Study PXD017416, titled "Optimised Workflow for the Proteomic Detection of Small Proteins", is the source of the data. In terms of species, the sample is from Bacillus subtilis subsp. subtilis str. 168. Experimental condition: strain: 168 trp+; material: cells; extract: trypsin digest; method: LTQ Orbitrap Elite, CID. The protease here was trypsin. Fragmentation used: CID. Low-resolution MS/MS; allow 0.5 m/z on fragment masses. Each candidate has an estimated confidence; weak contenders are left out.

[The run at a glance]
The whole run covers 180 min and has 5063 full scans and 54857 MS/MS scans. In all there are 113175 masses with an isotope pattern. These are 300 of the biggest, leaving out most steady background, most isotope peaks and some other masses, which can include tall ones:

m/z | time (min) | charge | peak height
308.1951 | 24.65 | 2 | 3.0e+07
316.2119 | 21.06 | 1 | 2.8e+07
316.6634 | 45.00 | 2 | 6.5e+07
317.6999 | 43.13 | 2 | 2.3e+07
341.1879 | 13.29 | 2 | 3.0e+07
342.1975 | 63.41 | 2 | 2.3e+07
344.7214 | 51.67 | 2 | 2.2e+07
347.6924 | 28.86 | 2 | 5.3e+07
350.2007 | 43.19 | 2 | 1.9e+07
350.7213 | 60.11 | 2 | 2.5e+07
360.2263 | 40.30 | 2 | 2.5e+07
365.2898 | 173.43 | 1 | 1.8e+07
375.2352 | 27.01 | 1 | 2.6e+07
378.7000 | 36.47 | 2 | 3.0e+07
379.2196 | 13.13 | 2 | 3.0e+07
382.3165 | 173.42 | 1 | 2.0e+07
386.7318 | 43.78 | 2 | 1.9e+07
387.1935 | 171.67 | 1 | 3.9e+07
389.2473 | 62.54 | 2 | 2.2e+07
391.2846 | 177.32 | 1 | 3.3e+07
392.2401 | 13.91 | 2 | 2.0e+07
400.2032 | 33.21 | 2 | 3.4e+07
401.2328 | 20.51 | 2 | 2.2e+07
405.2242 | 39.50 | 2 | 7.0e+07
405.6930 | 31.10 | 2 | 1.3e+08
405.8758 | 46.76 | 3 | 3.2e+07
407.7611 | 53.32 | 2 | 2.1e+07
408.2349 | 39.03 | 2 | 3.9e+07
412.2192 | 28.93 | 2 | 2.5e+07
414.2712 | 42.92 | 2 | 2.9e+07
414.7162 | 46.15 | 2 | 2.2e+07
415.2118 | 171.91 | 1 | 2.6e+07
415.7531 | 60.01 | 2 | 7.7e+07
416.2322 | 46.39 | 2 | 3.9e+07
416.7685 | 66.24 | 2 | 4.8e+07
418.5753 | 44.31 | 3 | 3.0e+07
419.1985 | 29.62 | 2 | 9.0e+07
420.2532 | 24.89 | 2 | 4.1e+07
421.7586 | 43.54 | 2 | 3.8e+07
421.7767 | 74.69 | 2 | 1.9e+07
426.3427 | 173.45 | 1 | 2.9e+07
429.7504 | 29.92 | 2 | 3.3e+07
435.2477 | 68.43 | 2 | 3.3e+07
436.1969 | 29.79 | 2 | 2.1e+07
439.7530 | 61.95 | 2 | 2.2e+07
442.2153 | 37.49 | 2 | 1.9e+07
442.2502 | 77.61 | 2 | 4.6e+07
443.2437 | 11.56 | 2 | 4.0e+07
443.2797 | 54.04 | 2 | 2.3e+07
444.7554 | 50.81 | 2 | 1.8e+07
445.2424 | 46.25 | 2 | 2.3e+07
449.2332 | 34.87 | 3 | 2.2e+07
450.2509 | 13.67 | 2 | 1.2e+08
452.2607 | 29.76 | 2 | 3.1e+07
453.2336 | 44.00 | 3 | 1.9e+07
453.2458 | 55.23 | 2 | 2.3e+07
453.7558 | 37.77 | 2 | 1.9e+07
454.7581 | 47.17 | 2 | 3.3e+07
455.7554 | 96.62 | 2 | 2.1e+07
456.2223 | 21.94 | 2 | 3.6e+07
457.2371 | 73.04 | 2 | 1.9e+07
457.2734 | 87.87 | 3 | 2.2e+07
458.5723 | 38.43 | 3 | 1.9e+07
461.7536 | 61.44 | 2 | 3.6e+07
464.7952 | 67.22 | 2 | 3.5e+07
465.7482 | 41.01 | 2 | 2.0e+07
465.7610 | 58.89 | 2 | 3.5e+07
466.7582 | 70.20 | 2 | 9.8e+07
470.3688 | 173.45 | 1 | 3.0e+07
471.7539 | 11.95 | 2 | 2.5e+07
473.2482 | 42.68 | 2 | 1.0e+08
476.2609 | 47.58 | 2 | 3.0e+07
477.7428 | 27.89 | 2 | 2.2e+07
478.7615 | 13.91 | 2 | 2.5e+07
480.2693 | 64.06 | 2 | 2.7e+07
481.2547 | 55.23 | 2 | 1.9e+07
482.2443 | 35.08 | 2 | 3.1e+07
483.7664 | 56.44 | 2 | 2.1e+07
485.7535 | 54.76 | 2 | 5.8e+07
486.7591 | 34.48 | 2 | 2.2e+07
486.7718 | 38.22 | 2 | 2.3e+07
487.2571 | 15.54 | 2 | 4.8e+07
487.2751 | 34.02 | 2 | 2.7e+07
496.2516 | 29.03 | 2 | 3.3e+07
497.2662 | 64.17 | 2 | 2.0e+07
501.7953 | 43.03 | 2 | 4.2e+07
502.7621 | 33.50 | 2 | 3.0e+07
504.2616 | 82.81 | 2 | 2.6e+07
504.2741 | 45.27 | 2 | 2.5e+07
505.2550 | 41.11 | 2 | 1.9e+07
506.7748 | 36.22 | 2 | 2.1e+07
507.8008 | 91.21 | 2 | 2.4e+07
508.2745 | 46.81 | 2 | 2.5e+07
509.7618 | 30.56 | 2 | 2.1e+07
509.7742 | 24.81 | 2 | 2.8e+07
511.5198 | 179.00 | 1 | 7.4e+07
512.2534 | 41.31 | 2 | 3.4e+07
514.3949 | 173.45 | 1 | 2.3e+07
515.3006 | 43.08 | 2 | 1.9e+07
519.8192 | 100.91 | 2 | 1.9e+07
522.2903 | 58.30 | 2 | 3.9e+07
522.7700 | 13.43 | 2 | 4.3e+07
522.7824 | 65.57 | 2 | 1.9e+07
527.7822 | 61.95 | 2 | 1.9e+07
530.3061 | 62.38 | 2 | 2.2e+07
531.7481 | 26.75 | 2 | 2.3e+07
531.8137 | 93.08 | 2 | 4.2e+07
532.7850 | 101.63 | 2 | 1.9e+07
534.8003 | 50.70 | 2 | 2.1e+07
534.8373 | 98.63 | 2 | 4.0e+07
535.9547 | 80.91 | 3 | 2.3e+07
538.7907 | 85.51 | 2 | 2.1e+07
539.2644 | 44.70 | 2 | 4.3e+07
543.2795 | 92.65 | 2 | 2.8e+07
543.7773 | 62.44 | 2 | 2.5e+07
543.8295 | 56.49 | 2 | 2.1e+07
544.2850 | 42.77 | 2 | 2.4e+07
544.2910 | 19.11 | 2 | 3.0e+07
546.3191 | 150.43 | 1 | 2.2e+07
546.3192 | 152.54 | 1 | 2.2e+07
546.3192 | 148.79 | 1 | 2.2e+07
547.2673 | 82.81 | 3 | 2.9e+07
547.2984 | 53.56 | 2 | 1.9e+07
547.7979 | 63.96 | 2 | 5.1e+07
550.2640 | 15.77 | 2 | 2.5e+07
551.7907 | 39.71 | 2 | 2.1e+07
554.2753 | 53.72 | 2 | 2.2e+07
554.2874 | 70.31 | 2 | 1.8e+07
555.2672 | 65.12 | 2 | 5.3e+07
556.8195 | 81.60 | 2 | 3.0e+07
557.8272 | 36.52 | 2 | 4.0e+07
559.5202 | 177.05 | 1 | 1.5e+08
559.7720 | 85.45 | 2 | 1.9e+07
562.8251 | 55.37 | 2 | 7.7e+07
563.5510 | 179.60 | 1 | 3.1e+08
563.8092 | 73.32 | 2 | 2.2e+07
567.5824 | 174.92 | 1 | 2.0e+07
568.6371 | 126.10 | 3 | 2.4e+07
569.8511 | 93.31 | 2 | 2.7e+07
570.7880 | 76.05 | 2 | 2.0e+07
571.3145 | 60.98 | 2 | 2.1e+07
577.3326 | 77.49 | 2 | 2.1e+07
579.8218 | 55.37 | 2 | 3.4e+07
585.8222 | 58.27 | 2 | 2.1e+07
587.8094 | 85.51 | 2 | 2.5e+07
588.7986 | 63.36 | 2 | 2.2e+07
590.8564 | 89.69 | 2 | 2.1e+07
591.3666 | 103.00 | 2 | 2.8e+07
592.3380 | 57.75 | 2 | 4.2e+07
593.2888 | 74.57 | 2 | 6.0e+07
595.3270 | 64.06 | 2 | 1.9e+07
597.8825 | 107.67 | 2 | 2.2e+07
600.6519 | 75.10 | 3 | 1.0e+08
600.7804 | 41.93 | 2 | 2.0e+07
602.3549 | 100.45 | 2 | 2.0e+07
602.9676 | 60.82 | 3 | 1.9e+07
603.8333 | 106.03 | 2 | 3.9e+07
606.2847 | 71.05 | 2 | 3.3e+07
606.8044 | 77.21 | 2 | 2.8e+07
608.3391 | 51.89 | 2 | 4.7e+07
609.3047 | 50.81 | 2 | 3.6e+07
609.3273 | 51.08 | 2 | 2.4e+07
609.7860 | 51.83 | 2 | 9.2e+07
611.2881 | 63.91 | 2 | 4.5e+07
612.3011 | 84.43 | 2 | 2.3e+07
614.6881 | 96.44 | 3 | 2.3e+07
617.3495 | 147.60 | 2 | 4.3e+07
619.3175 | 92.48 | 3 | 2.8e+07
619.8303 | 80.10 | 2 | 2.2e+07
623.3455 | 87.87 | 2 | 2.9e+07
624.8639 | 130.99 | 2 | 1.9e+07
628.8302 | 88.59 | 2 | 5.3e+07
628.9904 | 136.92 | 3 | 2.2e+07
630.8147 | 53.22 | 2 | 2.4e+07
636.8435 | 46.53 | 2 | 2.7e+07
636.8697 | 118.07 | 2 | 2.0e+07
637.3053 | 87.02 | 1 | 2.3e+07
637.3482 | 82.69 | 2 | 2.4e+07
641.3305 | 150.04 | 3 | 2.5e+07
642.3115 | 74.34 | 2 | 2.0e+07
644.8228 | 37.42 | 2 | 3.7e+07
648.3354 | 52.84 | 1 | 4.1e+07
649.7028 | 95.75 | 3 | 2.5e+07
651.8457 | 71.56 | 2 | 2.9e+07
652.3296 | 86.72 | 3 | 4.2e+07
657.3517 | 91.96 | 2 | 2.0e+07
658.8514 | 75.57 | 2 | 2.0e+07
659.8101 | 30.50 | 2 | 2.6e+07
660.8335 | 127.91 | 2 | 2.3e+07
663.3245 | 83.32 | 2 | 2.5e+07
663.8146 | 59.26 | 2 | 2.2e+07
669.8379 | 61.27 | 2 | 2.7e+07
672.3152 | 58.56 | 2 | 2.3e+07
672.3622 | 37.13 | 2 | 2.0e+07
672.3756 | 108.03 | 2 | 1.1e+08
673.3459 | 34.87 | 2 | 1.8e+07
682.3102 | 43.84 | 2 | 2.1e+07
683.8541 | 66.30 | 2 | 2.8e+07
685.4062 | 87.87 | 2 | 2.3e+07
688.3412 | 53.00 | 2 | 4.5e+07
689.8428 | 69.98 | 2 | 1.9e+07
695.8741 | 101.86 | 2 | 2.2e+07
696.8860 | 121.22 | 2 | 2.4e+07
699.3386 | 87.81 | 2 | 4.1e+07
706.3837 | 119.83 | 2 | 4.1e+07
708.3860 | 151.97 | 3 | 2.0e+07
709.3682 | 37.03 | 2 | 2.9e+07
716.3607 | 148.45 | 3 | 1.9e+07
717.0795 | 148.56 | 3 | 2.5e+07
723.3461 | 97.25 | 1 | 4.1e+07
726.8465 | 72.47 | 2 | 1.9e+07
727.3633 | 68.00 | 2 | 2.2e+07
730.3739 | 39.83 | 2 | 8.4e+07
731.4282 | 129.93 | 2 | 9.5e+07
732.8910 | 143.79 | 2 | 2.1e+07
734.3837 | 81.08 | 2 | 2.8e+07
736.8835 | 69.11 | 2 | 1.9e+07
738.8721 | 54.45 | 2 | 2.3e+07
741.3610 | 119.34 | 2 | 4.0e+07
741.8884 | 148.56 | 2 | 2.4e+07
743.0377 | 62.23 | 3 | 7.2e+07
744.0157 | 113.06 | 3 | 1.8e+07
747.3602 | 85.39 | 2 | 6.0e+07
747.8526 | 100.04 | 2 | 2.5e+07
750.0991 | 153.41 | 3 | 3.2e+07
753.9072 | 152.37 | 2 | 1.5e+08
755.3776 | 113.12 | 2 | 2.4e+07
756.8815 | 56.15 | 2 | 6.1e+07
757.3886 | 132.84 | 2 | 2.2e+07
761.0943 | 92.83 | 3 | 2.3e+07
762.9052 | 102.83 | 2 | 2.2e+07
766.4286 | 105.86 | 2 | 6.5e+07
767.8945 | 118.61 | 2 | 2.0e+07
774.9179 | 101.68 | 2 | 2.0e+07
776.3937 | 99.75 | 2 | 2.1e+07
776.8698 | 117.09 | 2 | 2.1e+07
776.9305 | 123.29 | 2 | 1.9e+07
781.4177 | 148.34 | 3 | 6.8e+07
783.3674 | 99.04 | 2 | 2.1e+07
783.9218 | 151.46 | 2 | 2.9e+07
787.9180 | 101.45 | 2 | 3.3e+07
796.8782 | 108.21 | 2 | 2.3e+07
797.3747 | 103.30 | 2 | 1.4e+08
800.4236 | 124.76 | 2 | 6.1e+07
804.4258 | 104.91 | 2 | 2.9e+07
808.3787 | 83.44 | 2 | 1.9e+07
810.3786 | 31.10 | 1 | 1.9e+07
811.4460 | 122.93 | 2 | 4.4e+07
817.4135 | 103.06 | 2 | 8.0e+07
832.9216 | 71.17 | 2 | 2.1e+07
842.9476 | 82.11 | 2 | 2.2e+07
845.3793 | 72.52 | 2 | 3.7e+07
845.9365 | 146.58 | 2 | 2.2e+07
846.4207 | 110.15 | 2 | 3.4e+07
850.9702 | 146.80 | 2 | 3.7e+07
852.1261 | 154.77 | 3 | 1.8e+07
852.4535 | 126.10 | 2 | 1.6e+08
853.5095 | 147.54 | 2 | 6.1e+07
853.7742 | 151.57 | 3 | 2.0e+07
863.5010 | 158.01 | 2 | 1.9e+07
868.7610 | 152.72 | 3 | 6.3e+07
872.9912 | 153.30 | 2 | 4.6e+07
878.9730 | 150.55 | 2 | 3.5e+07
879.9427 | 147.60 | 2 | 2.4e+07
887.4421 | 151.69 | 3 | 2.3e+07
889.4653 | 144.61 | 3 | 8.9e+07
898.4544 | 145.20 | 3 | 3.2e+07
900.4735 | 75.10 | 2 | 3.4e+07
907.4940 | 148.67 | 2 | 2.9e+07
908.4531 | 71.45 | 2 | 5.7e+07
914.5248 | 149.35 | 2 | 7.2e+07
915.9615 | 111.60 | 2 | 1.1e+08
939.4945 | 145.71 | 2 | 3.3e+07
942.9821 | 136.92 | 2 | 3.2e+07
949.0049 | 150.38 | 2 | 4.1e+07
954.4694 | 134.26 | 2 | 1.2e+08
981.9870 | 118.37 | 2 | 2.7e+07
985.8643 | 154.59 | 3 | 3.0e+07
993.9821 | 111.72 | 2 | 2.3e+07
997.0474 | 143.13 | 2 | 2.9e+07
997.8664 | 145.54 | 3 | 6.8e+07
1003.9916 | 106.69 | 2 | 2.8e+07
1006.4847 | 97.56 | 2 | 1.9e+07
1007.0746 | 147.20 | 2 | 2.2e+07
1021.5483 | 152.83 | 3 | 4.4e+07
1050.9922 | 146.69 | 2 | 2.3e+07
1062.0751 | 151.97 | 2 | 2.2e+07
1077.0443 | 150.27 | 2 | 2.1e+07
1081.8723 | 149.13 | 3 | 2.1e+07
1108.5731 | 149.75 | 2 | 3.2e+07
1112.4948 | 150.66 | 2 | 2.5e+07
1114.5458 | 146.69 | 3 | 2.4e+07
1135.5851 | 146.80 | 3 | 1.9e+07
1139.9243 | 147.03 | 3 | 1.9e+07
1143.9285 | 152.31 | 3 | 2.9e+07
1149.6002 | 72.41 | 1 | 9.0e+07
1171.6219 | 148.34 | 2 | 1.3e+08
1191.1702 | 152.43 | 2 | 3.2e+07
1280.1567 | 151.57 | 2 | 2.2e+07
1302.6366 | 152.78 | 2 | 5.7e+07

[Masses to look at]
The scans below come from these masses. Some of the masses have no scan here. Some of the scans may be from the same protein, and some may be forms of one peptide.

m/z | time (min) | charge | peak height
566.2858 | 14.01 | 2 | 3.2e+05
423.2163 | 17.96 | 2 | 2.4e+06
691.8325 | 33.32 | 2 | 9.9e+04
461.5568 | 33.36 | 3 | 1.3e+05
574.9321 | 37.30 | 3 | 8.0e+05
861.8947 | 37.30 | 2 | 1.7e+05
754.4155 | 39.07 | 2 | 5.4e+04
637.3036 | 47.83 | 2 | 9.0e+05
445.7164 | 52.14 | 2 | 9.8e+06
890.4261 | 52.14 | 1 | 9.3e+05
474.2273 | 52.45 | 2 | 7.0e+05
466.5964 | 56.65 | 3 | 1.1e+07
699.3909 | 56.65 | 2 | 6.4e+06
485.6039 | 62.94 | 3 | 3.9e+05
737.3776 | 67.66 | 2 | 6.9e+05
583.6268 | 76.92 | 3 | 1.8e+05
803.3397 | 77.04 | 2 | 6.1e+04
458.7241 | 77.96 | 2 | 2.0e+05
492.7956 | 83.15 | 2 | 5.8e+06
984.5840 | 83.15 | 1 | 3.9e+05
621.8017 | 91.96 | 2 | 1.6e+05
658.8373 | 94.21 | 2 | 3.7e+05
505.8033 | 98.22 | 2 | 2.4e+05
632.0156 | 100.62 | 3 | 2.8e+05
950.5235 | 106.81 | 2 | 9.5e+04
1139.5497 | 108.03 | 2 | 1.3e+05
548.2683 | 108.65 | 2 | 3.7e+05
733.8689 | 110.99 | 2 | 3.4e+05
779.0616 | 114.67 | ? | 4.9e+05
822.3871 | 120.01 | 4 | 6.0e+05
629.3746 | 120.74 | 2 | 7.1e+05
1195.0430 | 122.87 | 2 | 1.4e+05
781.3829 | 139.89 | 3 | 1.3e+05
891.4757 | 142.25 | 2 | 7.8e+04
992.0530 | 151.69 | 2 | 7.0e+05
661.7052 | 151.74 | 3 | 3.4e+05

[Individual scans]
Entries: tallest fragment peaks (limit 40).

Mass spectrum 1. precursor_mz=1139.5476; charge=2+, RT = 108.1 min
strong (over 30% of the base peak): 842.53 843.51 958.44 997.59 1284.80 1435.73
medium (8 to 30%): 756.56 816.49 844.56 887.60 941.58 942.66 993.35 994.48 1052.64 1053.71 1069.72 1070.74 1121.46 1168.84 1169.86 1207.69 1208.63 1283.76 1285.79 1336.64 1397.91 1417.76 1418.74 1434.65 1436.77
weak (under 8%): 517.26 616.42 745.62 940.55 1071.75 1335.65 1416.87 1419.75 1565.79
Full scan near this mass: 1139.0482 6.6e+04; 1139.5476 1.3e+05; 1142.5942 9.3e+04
Explained peaks:
517.26  y5
616.42  y6 +V
745.62  y7 +E
842.53  y8 +P
941.58  y9 +V
1069.72  y10 +Q
1168.84  y11 +V
1283.76  y12 +D
958.44  y17++
993.35  b8
1207.69  b10 +DV
1335.65  b11 +Q
1434.65  b12 +V
1052.64  y10-NH3
843.51  y8 13C
Rank 1: MTEEM(+15.99)NQIDVQVPEVGDVVK picked at isotope +2
Match probability: 50%
Next best: M(+15.99)TEEMNQIDVQVPEVGDVVK picked at isotope +2 (confidence 40%)
Same sequence; the site is what is uncertain.
From: Small ribosomal subunit protein bS1 homolog (ypfD, P38494)

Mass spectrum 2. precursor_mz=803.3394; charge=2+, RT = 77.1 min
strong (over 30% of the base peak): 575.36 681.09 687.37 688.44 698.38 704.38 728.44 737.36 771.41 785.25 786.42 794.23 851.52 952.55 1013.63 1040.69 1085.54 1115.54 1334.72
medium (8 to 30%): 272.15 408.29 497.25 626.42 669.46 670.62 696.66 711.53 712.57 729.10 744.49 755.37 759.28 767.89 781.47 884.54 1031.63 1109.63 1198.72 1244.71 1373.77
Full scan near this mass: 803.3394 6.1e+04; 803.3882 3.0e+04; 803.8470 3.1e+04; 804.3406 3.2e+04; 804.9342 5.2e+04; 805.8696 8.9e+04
Explained peaks:
575.36  y5
704.38  y6 +E
851.52  y7 +F
952.55  y8 +T
1115.54  y9 +Y
1244.71  y10 +E
1373.77  y11 +E
687.37  y11++
755.37  b6
1031.63  b8 +FE
729.10  y12-H2O++
737.36  b6-H2O
884.54  b7-H2O
626.42  a5
794.23  parent-H2O++
Rank 1: MTEEYTFEGDDLR
Match probability: 99%
From: Aldo-keto reductase YhdN (yhdN, P80874)

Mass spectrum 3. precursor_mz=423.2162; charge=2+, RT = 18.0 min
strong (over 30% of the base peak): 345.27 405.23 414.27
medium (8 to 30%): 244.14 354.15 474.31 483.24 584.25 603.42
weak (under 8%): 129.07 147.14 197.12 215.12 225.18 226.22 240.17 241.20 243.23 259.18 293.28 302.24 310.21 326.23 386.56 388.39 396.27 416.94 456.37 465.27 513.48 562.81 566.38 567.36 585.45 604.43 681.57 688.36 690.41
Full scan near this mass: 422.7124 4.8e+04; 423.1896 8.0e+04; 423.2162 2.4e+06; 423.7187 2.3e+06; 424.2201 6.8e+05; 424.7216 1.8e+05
Explained peaks:
244.14  y2 +PK
345.27  y3 +T
474.31  y4 +E
603.42  y5 +E
302.24  y5++
243.23  b2 +EL
456.37  y4-H2O
293.28  y5-H2O++
225.18  b2-H2O
354.15  b3-H2O
483.24  b4-H2O
584.25  b5-H2O
414.27  parent-H2O++
604.43  y5 13C
Rank 1: ELEETPK
Match probability: 90%
From: Small ribosomal subunit protein bS1 homolog (ypfD, P38494)

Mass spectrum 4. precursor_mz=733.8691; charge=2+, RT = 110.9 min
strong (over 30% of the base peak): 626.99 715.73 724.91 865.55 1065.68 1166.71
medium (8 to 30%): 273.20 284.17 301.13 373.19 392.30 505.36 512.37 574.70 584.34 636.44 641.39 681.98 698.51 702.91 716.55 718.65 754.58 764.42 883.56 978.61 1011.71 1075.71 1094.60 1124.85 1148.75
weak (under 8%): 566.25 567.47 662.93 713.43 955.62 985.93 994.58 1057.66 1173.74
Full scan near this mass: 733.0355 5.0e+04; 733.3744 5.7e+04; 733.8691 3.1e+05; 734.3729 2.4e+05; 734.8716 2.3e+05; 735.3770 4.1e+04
Explained peaks:
392.30  y4
505.36  y5 +L
636.44  y6 +M
764.42  y7 +Q
865.55  y8 +T
978.61  y9 +L
1065.68  y10 +S
1166.71  y11 +T
301.13  b2 +NW
1075.71  b9
284.17  b2-NH3
584.34  b5-H2O
1057.66  b9-H2O
273.20  a2 or y3-H2O
1148.75  y11-H2O or a10
724.91  parent-H2O++
Rank 1: NWTSLTQMLTSGK
Match probability: 99%
From: Deferrochelatase (efeB, P39597)

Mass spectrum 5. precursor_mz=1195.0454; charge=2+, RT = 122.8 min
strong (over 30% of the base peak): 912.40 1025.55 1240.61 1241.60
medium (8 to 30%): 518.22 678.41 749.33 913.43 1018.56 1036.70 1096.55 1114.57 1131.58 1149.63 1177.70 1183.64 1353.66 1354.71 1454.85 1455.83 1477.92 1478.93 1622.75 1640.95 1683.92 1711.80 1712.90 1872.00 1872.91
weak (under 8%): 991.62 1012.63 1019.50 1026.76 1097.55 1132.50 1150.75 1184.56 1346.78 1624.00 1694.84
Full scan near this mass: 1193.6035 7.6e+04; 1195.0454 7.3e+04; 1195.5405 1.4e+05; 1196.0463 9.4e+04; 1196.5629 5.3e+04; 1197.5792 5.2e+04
Explained peaks:
518.22  y5
749.33  y7 +AC(+57.02)
912.40  y8 +Y
1025.55  y9 +L
1096.55  y10 +A
1183.64  y11 +S
1240.61  y12 +G
1353.66  y13 +I
1454.85  y14 +T
1683.92  y16 +TQ
1149.63  b10
1477.92  b14
1640.95  b15 +Y
1711.80  b16 +A
1872.00  b17 +C(+57.02)
1018.56  b9-H2O
1131.58  b10-H2O
1346.78  b13-H2O
1622.75  b15-H2O
1694.84  b16-NH3
678.41  y6 or a6
1036.70  b9 or y19-H2O++
913.43  y8 13C
1097.55  y10 13C
1150.75  b10 13C
1184.56  y11 13C
1241.60  y12 13C
1354.71  y13 13C
1478.93  b14 13C
1712.90  b16 13C
1872.91  b17 13C
Rank 1: DALNEYTQTIGSALYAC(+57.02)PGGC(+57.02)K
Match probability: 99%
From: Deferrochelatase (efeB, P39597)

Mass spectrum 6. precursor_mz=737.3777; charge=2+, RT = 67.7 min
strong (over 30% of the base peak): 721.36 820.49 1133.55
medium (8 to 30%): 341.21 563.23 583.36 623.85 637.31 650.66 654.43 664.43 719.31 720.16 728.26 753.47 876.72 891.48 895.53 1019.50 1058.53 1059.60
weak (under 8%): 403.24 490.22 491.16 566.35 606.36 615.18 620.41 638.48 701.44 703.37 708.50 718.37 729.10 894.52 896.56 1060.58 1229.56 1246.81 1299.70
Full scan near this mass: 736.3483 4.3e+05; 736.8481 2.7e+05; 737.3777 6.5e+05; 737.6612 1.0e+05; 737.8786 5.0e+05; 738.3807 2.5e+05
Explained peaks:
403.24  y3 +EVR
563.23  y4 +C(+57.02)
664.43  y5 +T
721.36  y6 +G
820.49  y7 +V
891.48  y8 +A
1019.50  y9 +Q
1133.55  y10 +N
623.85  y11++ +L
341.21  b3 +NLL
583.36  b5 +NQ
654.43  b6 +A
753.47  b7 +V
1299.70  b12
703.37  y6-H2O
1229.56  y11-NH3
566.35  b5-NH3
637.31  b6-NH3
894.52  b9-NH3
728.26  parent-H2O++
638.48  b6-NH3 13C
Rank 1: NLLNQAVGTC(+57.02)EVR
Match probability: 99%
From: Deferrochelatase (efeB, P39597)

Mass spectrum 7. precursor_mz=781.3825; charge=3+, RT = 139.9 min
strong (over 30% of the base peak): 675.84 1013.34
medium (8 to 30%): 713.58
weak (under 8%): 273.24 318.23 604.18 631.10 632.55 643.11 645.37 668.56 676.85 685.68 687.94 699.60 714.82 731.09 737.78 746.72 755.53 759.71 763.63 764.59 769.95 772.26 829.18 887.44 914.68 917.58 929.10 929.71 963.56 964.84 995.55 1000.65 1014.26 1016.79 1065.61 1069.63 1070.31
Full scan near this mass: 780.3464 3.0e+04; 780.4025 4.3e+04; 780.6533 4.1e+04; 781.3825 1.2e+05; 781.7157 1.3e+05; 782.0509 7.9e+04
Explained peaks:
917.58  y7
829.18  y13++
964.84  y16++ +ASL
1013.34  y17++ +P
675.84  y17+++
1069.63  y18++ +I
318.23  b3 +GFI
713.58  b13++ or y18+++
Rank 1: GFIPASLVEAH(+57.02)FVEDFTDYK
Match probability: 35%
From: Small ribosomal subunit protein bS1 homolog (ypfD, P38494), if the peptide is right

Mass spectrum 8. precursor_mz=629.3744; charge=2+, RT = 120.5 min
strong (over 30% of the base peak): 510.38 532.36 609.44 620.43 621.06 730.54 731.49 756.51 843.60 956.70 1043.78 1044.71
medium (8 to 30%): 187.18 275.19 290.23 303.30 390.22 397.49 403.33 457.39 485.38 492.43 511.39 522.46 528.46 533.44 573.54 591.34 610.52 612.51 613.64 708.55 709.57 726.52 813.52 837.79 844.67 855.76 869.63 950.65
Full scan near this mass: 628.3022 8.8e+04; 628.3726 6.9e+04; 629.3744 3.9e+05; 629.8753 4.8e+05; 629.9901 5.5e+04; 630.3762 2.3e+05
Explained peaks:
290.23  y2 +DR
403.33  y3 +L
532.36  y4 +E
730.54  y6 +VV
843.60  y7 +L
956.70  y8 +L
1043.78  y9 +S
522.46  y9++
528.46  b5
726.52  b7 +VV
855.76  b8 +E
397.49  b4-H2O
510.38  b5-H2O
609.44  b6-H2O
708.55  b7-H2O
950.65  b9-H2O
187.18  a2
620.43  parent-H2O++
511.39  b5-H2O 13C
533.44  y4 13C
610.52  b6-H2O 13C
731.49  y6 13C
844.67  y7 13C
1044.71  y9 13C
Rank 1: TLSLLVVELDR
Match probability: 99%
From: Small ribosomal subunit protein bS1 homolog (ypfD, P38494)

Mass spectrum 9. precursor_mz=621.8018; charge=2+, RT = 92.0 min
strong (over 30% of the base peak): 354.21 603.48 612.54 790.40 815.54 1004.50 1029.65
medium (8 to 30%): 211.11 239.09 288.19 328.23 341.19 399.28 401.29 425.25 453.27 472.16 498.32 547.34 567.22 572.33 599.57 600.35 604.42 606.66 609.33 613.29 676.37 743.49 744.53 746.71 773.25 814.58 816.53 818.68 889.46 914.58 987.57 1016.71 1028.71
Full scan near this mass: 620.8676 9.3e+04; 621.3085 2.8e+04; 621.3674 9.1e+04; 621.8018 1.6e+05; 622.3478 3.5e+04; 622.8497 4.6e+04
Explained peaks:
547.34  y4
676.37  y5 +E
790.40  y6 +N
889.46  y7 +V
1004.50  y8 +D
239.09  b2 +(+26.02)-VL
354.21  b3 +D
453.27  b4 +V
567.22  b5 +N
425.25  a4
612.54  parent-H2O++
Rank 1: (+26.02)-VLDVNENEER
Match probability: 65%
From: Small ribosomal subunit protein bS1 homolog (ypfD, P38494), if the peptide is right

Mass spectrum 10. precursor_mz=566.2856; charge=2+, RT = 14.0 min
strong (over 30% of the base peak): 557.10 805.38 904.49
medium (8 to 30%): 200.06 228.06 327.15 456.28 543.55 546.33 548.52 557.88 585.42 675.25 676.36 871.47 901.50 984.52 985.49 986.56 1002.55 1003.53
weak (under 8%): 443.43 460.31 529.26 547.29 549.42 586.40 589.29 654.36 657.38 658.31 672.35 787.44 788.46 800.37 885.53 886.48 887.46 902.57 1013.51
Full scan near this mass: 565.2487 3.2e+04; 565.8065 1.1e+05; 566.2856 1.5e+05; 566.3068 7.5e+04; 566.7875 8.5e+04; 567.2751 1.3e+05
Explained peaks:
460.31  y4
589.29  y5 +E
676.36  y6 +S
805.38  y7 +E
904.49  y8 +V
1003.53  y9 +V
228.06  b2 +(+57.02)-AV
327.15  b3 +V
456.28  b4 +E
672.35  b6 +SE
800.37  b7 +Q
871.47  b8 +A
787.44  y7-H2O
654.36  b6-H2O
200.06  a2
557.10  parent-H2O++
Rank 1: (+57.02)-AVVESEQANK
Match probability: 85%
From: Small ribosomal subunit protein bS1 homolog (ypfD, P38494)

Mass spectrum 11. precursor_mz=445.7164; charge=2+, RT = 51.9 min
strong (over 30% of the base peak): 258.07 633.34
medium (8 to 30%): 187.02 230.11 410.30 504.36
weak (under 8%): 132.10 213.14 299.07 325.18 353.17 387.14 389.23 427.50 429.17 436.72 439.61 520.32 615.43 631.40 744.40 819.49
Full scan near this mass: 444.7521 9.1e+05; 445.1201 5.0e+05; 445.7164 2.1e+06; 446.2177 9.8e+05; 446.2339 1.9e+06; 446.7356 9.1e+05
Explained peaks:
389.23  y3 +LEK
504.36  y4 +D
633.34  y5 +E
819.49  y6 +W
410.30  y6++
258.07  b2 +AW
387.14  b3 +E
744.40  b6 +DLE
230.11  a2
436.72  parent-H2O++
Rank 1: AWEDLEK
Match probability: 99%
From: Small ribosomal subunit protein bS1 homolog (ypfD, P38494)

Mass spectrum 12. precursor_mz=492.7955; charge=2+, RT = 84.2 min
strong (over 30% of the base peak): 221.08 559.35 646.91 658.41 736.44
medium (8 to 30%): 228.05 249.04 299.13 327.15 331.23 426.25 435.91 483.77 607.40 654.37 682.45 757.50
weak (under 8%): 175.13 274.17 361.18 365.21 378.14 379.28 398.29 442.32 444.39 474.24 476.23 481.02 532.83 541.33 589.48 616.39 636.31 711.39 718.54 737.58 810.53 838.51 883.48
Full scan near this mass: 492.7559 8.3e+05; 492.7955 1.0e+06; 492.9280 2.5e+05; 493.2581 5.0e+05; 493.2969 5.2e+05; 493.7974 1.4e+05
Explained peaks:
175.13  y1 +R
274.17  y2 +V
331.23  y3 +G
444.39  y4 +I
559.35  y5 +D
658.41  y6 +V
757.50  y7 +V
435.91  y8++ +L
228.05  b3 +GGL
327.15  b4 +V
654.37  b7 +VDI
711.39  b8 +G
810.53  b9 +V
636.31  b7-H2O
299.13  a4
398.29  a5
426.25  b5 or y4-H2O
483.77  parent-H2O++
Rank 1: GGLVVDIGVR
Match probability: 99%
From: Small ribosomal subunit protein bS1 homolog (ypfD, P38494)

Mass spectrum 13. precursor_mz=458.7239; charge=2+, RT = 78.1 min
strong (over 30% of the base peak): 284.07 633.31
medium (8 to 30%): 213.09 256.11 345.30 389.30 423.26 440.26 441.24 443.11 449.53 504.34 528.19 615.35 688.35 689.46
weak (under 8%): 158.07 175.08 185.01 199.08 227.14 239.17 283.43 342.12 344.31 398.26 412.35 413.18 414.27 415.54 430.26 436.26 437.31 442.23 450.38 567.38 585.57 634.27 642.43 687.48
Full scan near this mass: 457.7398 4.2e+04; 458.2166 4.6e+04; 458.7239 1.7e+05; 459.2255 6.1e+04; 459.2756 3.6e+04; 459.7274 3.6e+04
Relative to scan 11, the neutral mass is about 26.01 Da heavier. Recurring here: that scan's y3, y4 and y5. Shifted by that mass: scan 11's b2 to 284.07, b3 to 413.18.
Explained peaks:
389.30  y3 +LEK
504.34  y4 +D
633.31  y5 +E
284.07  b2 +(+26.02)-AW
413.18  b3 +E
528.19  b4 +D
615.35  y5-H2O
256.11  a2
449.53  parent-H2O++
634.27  y5 13C
Rank 1: (+26.02)-AWEDLEK
Match probability: 55%
From: Small ribosomal subunit protein bS1 homolog (ypfD, P38494), if the peptide is right

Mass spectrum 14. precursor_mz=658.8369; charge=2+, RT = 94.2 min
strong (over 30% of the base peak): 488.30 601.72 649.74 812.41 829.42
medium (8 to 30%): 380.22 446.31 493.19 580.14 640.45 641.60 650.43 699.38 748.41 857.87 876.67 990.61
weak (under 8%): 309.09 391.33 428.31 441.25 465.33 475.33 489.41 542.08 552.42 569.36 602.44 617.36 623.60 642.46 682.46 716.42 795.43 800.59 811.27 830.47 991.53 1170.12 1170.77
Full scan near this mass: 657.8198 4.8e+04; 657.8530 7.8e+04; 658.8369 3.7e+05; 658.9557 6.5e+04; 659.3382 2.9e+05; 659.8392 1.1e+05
Explained peaks:
391.33  y3 +MLK
488.30  y4 +P
748.41  y6 +FI
876.67  y7 +Q
990.61  y8 +N
441.25  b4
569.36  b5 +Q
716.42  b6 +F
829.42  b7 +I
1170.77  b10 +PML
309.09  b3-H2O
552.42  b5-NH3
699.38  b6-NH3
812.41  b7-NH3
601.72  y5 or y10++
649.74  parent-H2O++
489.41  y4 13C
830.47  b7 13C
991.53  y8 13C
Rank 1: NPDNQFIPMLK
Match probability: 99%
From: Deferrochelatase (efeB, P39597)

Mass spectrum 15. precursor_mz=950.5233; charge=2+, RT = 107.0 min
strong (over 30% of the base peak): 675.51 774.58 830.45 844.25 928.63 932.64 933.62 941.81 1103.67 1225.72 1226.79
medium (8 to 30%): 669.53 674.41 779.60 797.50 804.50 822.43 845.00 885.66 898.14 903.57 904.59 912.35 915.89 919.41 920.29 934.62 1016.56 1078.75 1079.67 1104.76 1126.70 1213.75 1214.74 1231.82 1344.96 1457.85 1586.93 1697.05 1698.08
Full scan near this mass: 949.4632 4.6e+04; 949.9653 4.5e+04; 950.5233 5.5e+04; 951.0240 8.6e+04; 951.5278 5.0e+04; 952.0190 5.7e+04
Explained peaks:
675.51  y7
774.58  y8 +V
903.57  y9 +E
1016.56  y10 +L
1103.67  y11 +S
1231.82  y12 +Q
1344.96  y13 +L
1457.85  y14 +L
1586.93  y15 +E
669.53  b5
797.50  b6 +Q
1126.70  b9 +SLE
1225.72  b10 +V
1697.05  b15
885.66  y9-H2O
1213.75  y12-H2O
1214.74  y12-NH3
779.60  b6-H2O
941.81  parent-H2O++
904.59  y9 13C
1104.76  y11 13C
1698.08  b15 13C
Rank 1: (+57.02)-KQELLQSLEVGSVLDGK
Match probability: 70%
From: Small ribosomal subunit protein bS1 homolog (ypfD, P38494), if the peptide is right

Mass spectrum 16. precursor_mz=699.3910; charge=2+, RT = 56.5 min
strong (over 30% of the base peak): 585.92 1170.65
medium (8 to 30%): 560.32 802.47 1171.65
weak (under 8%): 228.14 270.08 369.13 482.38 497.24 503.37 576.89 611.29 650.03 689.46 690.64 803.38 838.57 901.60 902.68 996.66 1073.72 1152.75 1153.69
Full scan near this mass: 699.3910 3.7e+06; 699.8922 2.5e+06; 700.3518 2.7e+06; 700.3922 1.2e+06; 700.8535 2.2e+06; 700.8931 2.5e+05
Explained peaks:
503.37  y4
560.32  y5 +G
689.46  y6 +E
802.47  y7 +L
901.60  y8 +V
1073.72  y10 +GD
1170.65  y11 +P
585.92  y11++
650.03  y12++ +K
228.14  b2 +VK
497.24  b5 +PGD
838.57  b8 +VLE
996.66  b10 +GT
1152.75  y11-H2O
1153.69  y11-NH3
576.89  y11-H2O++
803.38  y7 13C
902.68  y8 13C
1171.65  y11 13C
Rank 1: VKPGDVLEGTVQR
Match probability: 99%
From: Small ribosomal subunit protein bS1 homolog (ypfD, P38494)

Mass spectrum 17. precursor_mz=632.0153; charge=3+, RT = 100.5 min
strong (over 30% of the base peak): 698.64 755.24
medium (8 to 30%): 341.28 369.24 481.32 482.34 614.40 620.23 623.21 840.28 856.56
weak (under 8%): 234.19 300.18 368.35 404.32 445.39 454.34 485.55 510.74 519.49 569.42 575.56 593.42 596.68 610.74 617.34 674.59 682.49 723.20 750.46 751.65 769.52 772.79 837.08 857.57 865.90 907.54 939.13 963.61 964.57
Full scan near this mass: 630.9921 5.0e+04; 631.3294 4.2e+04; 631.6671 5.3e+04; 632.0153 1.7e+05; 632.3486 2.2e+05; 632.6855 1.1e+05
Explained peaks:
569.42  y4
682.49  y5 +L
769.52  y6 +S
856.56  y7 +S
485.55  y8++ +L
593.42  y10++ +SE
698.64  y12++ +PI
755.24  y13++ +I
840.28  y15++ +GI
368.35  b4-H2O
369.24  b4-NH3
481.32  b5-H2O
907.54  b9-H2O
454.34  b9-H2O++
857.57  y7 13C
Rank 1: QSGIIPISELSSLH(+57.02)VEK
Match probability: 60%
Next best: QSGIIPISELSSLHVE(+57.02)K (confidence 15%)
Same sequence; the site is what is uncertain.
From: Small ribosomal subunit protein bS1 homolog (ypfD, P38494), if the peptide is right

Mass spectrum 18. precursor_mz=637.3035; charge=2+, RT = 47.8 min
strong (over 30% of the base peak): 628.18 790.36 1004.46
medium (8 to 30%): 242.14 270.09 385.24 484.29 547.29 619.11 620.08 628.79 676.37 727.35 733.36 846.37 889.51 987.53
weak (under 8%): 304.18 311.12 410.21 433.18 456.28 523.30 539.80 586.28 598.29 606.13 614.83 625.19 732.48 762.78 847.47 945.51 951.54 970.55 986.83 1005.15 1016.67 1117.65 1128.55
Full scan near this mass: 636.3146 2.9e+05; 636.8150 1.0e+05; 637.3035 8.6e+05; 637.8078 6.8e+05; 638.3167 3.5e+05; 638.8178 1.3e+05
Explained peaks:
304.18  y2 +ER
433.18  y3 +E
547.29  y4 +N
676.37  y5 +E
790.36  y6 +N
889.51  y7 +V
1004.46  y8 +D
1117.65  y9 +L
270.09  b2 +(+57.02)-VL
385.24  b3 +D
484.29  b4 +V
598.29  b5 +N
727.35  b6 +E
970.55  b8 +NE
987.53  y8-NH3
242.14  a2
456.28  a4
628.18  parent-H2O++
Rank 1: (+57.02)-VLDVNENEER
Match probability: 85%
From: Small ribosomal subunit protein bS1 homolog (ypfD, P38494)

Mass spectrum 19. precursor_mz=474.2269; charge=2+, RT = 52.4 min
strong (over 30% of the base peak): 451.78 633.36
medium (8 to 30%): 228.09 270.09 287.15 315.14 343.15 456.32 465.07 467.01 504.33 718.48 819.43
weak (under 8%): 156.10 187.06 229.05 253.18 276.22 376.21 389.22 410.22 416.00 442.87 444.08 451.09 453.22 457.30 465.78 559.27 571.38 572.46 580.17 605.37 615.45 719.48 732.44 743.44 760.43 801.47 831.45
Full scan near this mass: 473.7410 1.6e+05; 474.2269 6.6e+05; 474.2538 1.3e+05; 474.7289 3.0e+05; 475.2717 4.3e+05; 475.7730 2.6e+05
Compared with scan 11, this peptide measures about 57.02 Da heavier. Recurring here: scan 11's y3, y4, y5, y6 and y6++. Shifted by that mass: that scan's b2 to 315.14, b3 to 444.08.
Explained peaks:
276.22  y2 +EK
389.22  y3 +L
504.33  y4 +D
633.36  y5 +E
819.43  y6 +W
410.22  y6++
315.14  b2 +(+57.02)-AW
444.08  b3 +E
559.27  b4 +D
287.15  a2
465.07  parent-H2O++
Rank 1: (+57.02)-AWEDLEK
Match probability: 80%
From: Small ribosomal subunit protein bS1 homolog (ypfD, P38494), if the peptide is right

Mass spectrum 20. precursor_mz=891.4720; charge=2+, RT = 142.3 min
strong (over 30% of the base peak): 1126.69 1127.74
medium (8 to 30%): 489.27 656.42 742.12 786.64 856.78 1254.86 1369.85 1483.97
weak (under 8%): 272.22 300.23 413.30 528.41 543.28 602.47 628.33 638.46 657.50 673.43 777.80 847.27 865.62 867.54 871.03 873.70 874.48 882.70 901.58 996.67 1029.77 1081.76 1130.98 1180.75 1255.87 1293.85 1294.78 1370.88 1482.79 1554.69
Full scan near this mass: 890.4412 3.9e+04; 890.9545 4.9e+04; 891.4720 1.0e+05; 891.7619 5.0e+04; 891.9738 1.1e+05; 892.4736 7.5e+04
Explained peaks:
489.27  y4
602.47  y5 +L
673.43  y6 +A
786.64  y7 +I
901.58  y8 +D
1029.77  y10 +GA
1126.69  y11 +P
1254.86  y12 +Q
1369.85  y13 +D
1482.79  y14 +L
742.12  y14++
300.23  b2 +WI
413.30  b3 +L
528.41  b4 +D
656.42  b5 +Q
996.67  b9
1180.75  b11 +IA
1293.85  b12 +L
638.46  b5-H2O
272.22  a2
1081.76  a10
882.70  parent-H2O++
657.50  b5 13C
1127.74  y11 13C
1255.87  y12 13C
1294.78  b12 13C
1370.88  y13 13C
1483.97  y14 13C
Rank 1: WILDQPGADIALWGAR
Match probability: 99%
From: Aldo-keto reductase YhdN (yhdN, P80874)

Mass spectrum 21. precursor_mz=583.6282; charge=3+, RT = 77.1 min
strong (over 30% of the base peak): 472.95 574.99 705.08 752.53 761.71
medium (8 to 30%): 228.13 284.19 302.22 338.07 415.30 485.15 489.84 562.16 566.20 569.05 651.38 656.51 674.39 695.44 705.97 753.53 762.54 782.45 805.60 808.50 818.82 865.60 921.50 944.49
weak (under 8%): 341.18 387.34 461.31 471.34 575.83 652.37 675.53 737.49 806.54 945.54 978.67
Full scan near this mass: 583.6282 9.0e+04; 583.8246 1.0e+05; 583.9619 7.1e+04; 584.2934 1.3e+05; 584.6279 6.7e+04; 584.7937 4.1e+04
Explained peaks:
944.49  y8
472.95  y8++
302.22  b6++
674.39  b7 +A
338.07  b7++
805.60  b8 +M
566.20  b11++ +PND
737.49  b14++ +NLD
656.51  b7-H2O
675.53  b7 13C
945.54  y8 13C
Rank 1: HLAALPAMPNDNLDEK
Match probability: 90%
From: Deferrochelatase (efeB, P39597)

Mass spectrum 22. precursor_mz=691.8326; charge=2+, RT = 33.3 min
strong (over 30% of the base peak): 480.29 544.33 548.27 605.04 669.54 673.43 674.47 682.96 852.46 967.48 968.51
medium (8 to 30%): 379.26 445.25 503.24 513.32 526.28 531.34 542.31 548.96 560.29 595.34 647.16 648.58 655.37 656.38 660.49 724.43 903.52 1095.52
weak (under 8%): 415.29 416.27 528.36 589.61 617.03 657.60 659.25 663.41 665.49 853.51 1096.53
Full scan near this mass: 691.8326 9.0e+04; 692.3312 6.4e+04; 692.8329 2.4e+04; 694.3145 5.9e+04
Explained peaks:
379.26  y3 +FGR
480.29  y4 +T
595.34  y5 +D
724.43  y6 +E
852.46  y7 +Q
967.48  y8 +D
1095.52  y9 +K
548.27  y9++
648.58  y11++ +SL
416.27  b4
531.34  b5 +D
659.25  b6 +Q
903.52  b8 +ED
513.32  b5-H2O
605.04  y10++ or b11++
682.96  parent-H2O++
853.51  y7 13C
968.51  y8 13C
1096.53  y9 13C
Rank 1: SSLKDQEDTFGR
Match probability: 99%
From: Deferrochelatase (efeB, P39597)

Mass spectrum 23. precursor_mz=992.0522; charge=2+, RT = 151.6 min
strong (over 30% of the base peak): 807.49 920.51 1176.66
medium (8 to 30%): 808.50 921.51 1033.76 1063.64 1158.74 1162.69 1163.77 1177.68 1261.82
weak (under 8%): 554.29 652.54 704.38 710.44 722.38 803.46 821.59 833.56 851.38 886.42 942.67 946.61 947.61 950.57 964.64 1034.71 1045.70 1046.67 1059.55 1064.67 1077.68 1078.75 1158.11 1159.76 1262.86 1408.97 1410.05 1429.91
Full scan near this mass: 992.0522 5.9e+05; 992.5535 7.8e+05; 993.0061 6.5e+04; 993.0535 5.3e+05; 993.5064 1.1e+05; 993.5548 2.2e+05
Explained peaks:
554.29  y5
710.44  y7 +GV
807.49  y8 +P
920.51  y9 +L
1033.76  y10 +I
1162.69  y11 +E
1261.82  y12 +V
1408.97  y13 +F
722.38  b7
821.59  b8 +V
950.57  b9 +E
1063.64  b10 +I
1176.66  b11 +L
1429.91  b14 +PGV
704.38  b7-H2O
803.46  b8-H2O
1045.70  b10-H2O
1158.74  b11-H2O
808.50  y8 13C
921.51  y9 13C
1034.71  y10 13C
1046.67  b10-H2O 13C
1064.67  b10 13C
1159.76  b11-H2O 13C
1163.77  y11 13C
1177.68  b11 13C
1262.86  y12 13C
1410.05  y13 13C
Rank 1: LVSFGAFVEILPGVEGLVH
Match probability: 99%
From: Small ribosomal subunit protein bS1 homolog (ypfD, P38494)

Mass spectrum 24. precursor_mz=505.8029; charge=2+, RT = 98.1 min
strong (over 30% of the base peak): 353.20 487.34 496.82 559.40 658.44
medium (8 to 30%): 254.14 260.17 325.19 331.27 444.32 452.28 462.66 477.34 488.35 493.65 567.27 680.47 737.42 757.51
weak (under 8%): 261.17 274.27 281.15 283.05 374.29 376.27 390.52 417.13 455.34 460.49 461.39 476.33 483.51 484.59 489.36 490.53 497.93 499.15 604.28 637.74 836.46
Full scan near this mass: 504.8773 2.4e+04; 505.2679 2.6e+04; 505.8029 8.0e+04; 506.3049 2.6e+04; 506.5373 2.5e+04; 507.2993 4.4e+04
Relative to scan 12, the neutral mass is about 26.01 Da heavier. The peaks in common include scan 12's y2, y3, y4, y5, y6 and y7. Moved by the same mass: scan 12's b3 to 254.14, b4 to 353.20, b7 to 680.47, b8 to 737.42, b9 to 836.46.
Explained peaks:
274.27  y2 +VR
331.27  y3 +G
444.32  y4 +I
559.40  y5 +D
658.44  y6 +V
757.51  y7 +V
254.14  b3 +(+26.02)-GGL
353.20  b4 +V
452.28  b5 +V
567.27  b6 +D
680.47  b7 +I
737.42  b8 +G
836.46  b9 +V
325.19  a4
496.82  parent-H2O++
Rank 1: (+26.02)-GGLVVDIGVR
Match probability: 85%
From: Small ribosomal subunit protein bS1 homolog (ypfD, P38494)

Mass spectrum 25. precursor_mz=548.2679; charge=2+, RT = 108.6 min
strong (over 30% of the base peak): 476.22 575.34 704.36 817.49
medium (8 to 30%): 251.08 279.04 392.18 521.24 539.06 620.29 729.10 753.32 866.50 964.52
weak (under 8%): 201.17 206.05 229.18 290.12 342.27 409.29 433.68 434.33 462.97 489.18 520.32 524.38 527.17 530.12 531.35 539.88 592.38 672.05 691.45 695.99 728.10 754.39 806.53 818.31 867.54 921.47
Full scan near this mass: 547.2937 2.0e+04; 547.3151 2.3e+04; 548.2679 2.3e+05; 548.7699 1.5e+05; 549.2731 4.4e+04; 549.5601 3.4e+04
Explained peaks:
290.12  y2 +DR
476.22  y3 +W
575.34  y4 +V
704.36  y5 +E
817.49  y6 +L
409.29  y6++
964.52  y7 +F
279.04  b2 +MF
392.18  b3 +L
521.24  b4 +E
620.29  b5 +V
806.53  b6 +W
921.47  b7 +D
251.08  a2
592.38  a5
539.06  parent-H2O++
818.31  y6 13C
Rank 1: MFLEVWDR
Match probability: 99%
From: Deferrochelatase (efeB, P39597)

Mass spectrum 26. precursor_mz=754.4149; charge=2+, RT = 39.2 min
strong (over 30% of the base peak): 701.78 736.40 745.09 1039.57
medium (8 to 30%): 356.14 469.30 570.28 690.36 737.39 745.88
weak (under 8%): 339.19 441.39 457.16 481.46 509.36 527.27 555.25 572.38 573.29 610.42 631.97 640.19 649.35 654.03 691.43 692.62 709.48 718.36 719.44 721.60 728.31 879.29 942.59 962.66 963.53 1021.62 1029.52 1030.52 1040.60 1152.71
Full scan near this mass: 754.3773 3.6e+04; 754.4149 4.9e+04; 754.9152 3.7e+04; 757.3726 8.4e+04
Explained peaks:
942.59  y9
1039.57  y10 +P
1152.71  y11 +I
356.14  b3 +LNQ
469.30  b4 +I
1021.62  y10-H2O
339.19  b3-NH3
441.39  a4
963.53  a9
745.09  parent-H2O++
1040.60  y10 13C
Rank 1: LNQIPSNSHVSLAK
Match probability: 90%
From: Deferrochelatase (efeB, P39597)

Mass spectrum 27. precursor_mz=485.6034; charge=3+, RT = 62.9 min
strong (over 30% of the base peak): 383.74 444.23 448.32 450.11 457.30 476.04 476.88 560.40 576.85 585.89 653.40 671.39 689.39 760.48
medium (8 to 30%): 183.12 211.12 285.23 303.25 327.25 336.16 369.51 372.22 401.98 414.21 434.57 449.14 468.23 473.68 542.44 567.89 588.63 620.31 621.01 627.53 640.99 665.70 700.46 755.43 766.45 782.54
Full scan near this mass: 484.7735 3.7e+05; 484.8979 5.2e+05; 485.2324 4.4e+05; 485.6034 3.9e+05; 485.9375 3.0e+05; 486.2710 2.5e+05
Compared with scan 16, the neutral mass is about 57.02 Da heavier. Recurring here: that scan's y5, y6 and y11++. Shifted by that mass: scan 16's b2 to 285.23.
Explained peaks:
303.25  y2 +QR
560.40  y5 +GTV
689.39  y6 +E
401.98  y7++ +L
585.89  y11++
285.23  b2 +(+57.02)-VK
653.40  b6
327.25  b6++
766.45  b7 +L
383.74  b7++
448.32  b8++ +E
576.85  b11++ +GTV
336.16  y6-H2O++
567.89  b11-H2O++
640.99  b12++ or y12-H2O++
Rank 1: (+57.02)-VKPGDVLEGTVQR
Match probability: 55%
Next best: VK(+57.02)PGDVLEGTVQR (confidence 10%)
Same sequence; the site is what is uncertain.
From: Small ribosomal subunit protein bS1 homolog (ypfD, P38494), if the peptide is right

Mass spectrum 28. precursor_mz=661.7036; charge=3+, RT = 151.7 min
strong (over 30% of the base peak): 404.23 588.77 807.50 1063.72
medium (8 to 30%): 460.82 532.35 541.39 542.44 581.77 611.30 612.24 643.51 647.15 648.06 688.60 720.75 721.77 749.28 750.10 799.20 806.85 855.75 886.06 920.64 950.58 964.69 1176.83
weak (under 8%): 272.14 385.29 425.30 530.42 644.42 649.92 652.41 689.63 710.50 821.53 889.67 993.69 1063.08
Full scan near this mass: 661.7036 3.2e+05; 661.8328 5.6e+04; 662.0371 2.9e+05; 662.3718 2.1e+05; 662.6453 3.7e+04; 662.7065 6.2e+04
The same neutral mass as scan 23, in a different charge state and at about the same time. Shared peaks include scan 23's b8, b9, b10, b11, y7, y8 and y9.
Explained peaks:
425.30  y4
710.50  y7 +GVE
807.50  y8 +P
404.23  y8++
920.64  y9 +L
460.82  y9++
581.77  y11++ +EI
886.06  y17++
821.53  b8
950.58  b9 +E
1063.72  b10 +I
532.35  b10++
1176.83  b11 +L
588.77  b11++
Rank 1: LVSFGAFVEILPGVEGLVH
Match probability: 90%
From: Small ribosomal subunit protein bS1 homolog (ypfD, P38494)

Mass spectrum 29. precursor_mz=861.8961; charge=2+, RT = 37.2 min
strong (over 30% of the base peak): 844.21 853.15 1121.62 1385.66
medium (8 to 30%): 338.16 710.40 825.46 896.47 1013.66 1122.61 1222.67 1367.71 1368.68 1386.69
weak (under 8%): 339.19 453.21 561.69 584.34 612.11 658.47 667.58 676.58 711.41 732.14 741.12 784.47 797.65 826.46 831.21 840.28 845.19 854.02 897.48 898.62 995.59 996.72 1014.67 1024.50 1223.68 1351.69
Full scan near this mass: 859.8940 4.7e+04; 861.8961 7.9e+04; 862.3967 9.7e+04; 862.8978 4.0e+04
Against scan 3, the neutral mass is about 877.36 Da heavier. Shifted by that mass, divided by the ion's charge: scan 3's y2 to 1121.62 (y9 here), y3 to 1222.67 (y10 here), y4 to 1351.69 (y11 here), y5++ to 741.12 (y12++ here).
Explained peaks:
338.16  y2 +YR
453.21  y3 +D
710.40  y5 +QE
825.46  y6 +D
896.47  y7 +A
1024.50  y8 +K
1121.62  y9 +P
1222.67  y10 +T
612.11  y10++
1351.69  y11 +E
676.58  y11++
741.12  y12++ +E
797.65  y13++ +L
1013.66  b9
1385.66  b12 +QED
584.34  b5-H2O
995.59  b9-H2O
1367.71  b12-H2O
853.15  parent-H2O++
711.41  y5 13C
826.46  y6 13C
897.48  y7 13C
996.72  b9-H2O 13C
1014.67  b9 13C
1122.61  y9 13C
1223.68  y10 13C
1386.69  b12 13C
Rank 1: ELEETPKADQEDYR
Match probability: 99%
From: Small ribosomal subunit protein bS1 homolog (ypfD, P38494)

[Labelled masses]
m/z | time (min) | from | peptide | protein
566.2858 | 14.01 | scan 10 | (+57.02)-AVVESEQANK | ypfD
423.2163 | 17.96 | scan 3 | ELEETPK | ypfD
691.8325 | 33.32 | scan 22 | SSLKDQEDTFGR | efeB
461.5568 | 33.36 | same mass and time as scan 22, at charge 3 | SSLKDQEDTFGR | efeB
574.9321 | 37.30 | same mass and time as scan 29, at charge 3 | ELEETPKADQEDYR | ypfD
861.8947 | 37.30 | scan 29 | ELEETPKADQEDYR | ypfD
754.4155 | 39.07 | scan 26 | LNQIPSNSHVSLAK | efeB
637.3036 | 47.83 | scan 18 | (+57.02)-VLDVNENEER | ypfD
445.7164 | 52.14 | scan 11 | AWEDLEK | ypfD
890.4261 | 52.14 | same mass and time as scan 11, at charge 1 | AWEDLEK | ypfD
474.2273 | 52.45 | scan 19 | (+57.02)-AWEDLEK (uncertain) | ypfD, if the peptide is right
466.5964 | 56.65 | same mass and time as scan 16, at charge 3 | VKPGDVLEGTVQR | ypfD
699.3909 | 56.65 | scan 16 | VKPGDVLEGTVQR | ypfD
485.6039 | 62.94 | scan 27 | (+57.02)-VKPGDVLEGTVQR (uncertain) | ypfD, if the peptide is right
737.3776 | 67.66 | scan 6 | NLLNQAVGTC(+57.02)EVR | efeB
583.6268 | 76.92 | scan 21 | HLAALPAMPNDNLDEK | efeB
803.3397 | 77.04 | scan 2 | MTEEYTFEGDDLR | yhdN
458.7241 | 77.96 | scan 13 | (+26.02)-AWEDLEK (uncertain) | ypfD, if the peptide is right
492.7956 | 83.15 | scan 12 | GGLVVDIGVR | ypfD
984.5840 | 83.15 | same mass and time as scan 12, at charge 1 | GGLVVDIGVR | ypfD
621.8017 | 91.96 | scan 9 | (+26.02)-VLDVNENEER (uncertain) | ypfD, if the peptide is right
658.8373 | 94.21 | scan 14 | NPDNQFIPMLK | efeB
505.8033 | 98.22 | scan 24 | (+26.02)-GGLVVDIGVR | ypfD
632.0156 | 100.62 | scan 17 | QSGIIPISELSSLH(+57.02)VEK (uncertain) | ypfD, if the peptide is right
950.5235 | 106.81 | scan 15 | (+57.02)-KQELLQSLEVGSVLDGK (uncertain) | ypfD, if the peptide is right
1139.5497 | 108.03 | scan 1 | MTEEM(+15.99)NQIDVQVPEVGDVVK picked at isotope +2 (site uncertain) | ypfD
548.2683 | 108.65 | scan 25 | MFLEVWDR | efeB
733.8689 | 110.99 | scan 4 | NWTSLTQMLTSGK | efeB
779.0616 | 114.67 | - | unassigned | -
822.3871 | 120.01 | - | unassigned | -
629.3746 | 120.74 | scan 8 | TLSLLVVELDR | ypfD
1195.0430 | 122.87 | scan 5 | DALNEYTQTIGSALYAC(+57.02)PGGC(+57.02)K | efeB
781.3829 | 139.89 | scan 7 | GFIPASLVEAH(+57.02)FVEDFTDYK (only a guess) | ypfD, if the peptide is right
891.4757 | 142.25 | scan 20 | WILDQPGADIALWGAR | yhdN
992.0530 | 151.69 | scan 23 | LVSFGAFVEILPGVEGLVH | ypfD
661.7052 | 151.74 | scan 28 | LVSFGAFVEILPGVEGLVH | ypfD

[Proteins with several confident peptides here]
- Scans 1, 3, 8, 10, 11, 12, 16, 18, 23, 24, 28 and 29: 10 peptides of Small ribosomal subunit protein bS1 homolog (ypfD, P38494). These scans cover residues 1-20, 91-97, 115-124, 147-157, 168-177, 270-301, 327-336 and 343-356 of its 382 residues. Scans 7, 9, 13, 15, 17, 19 and 27 may belong here too.
- Scans 2 and 20: 2 peptides of Aldo-keto reductase YhdN (yhdN, P80874). These scans cover residues 215-227 and 267-282 of its 331 residues.
- Scans 4, 5, 6, 14, 21, 22, 25 and 26: 8 peptides of Deferrochelatase (efeB, P39597). These scans cover residues 98-110, 165-180, 204-216, 280-299, 318-331, 367-377 and 383-404 of its 416 residues.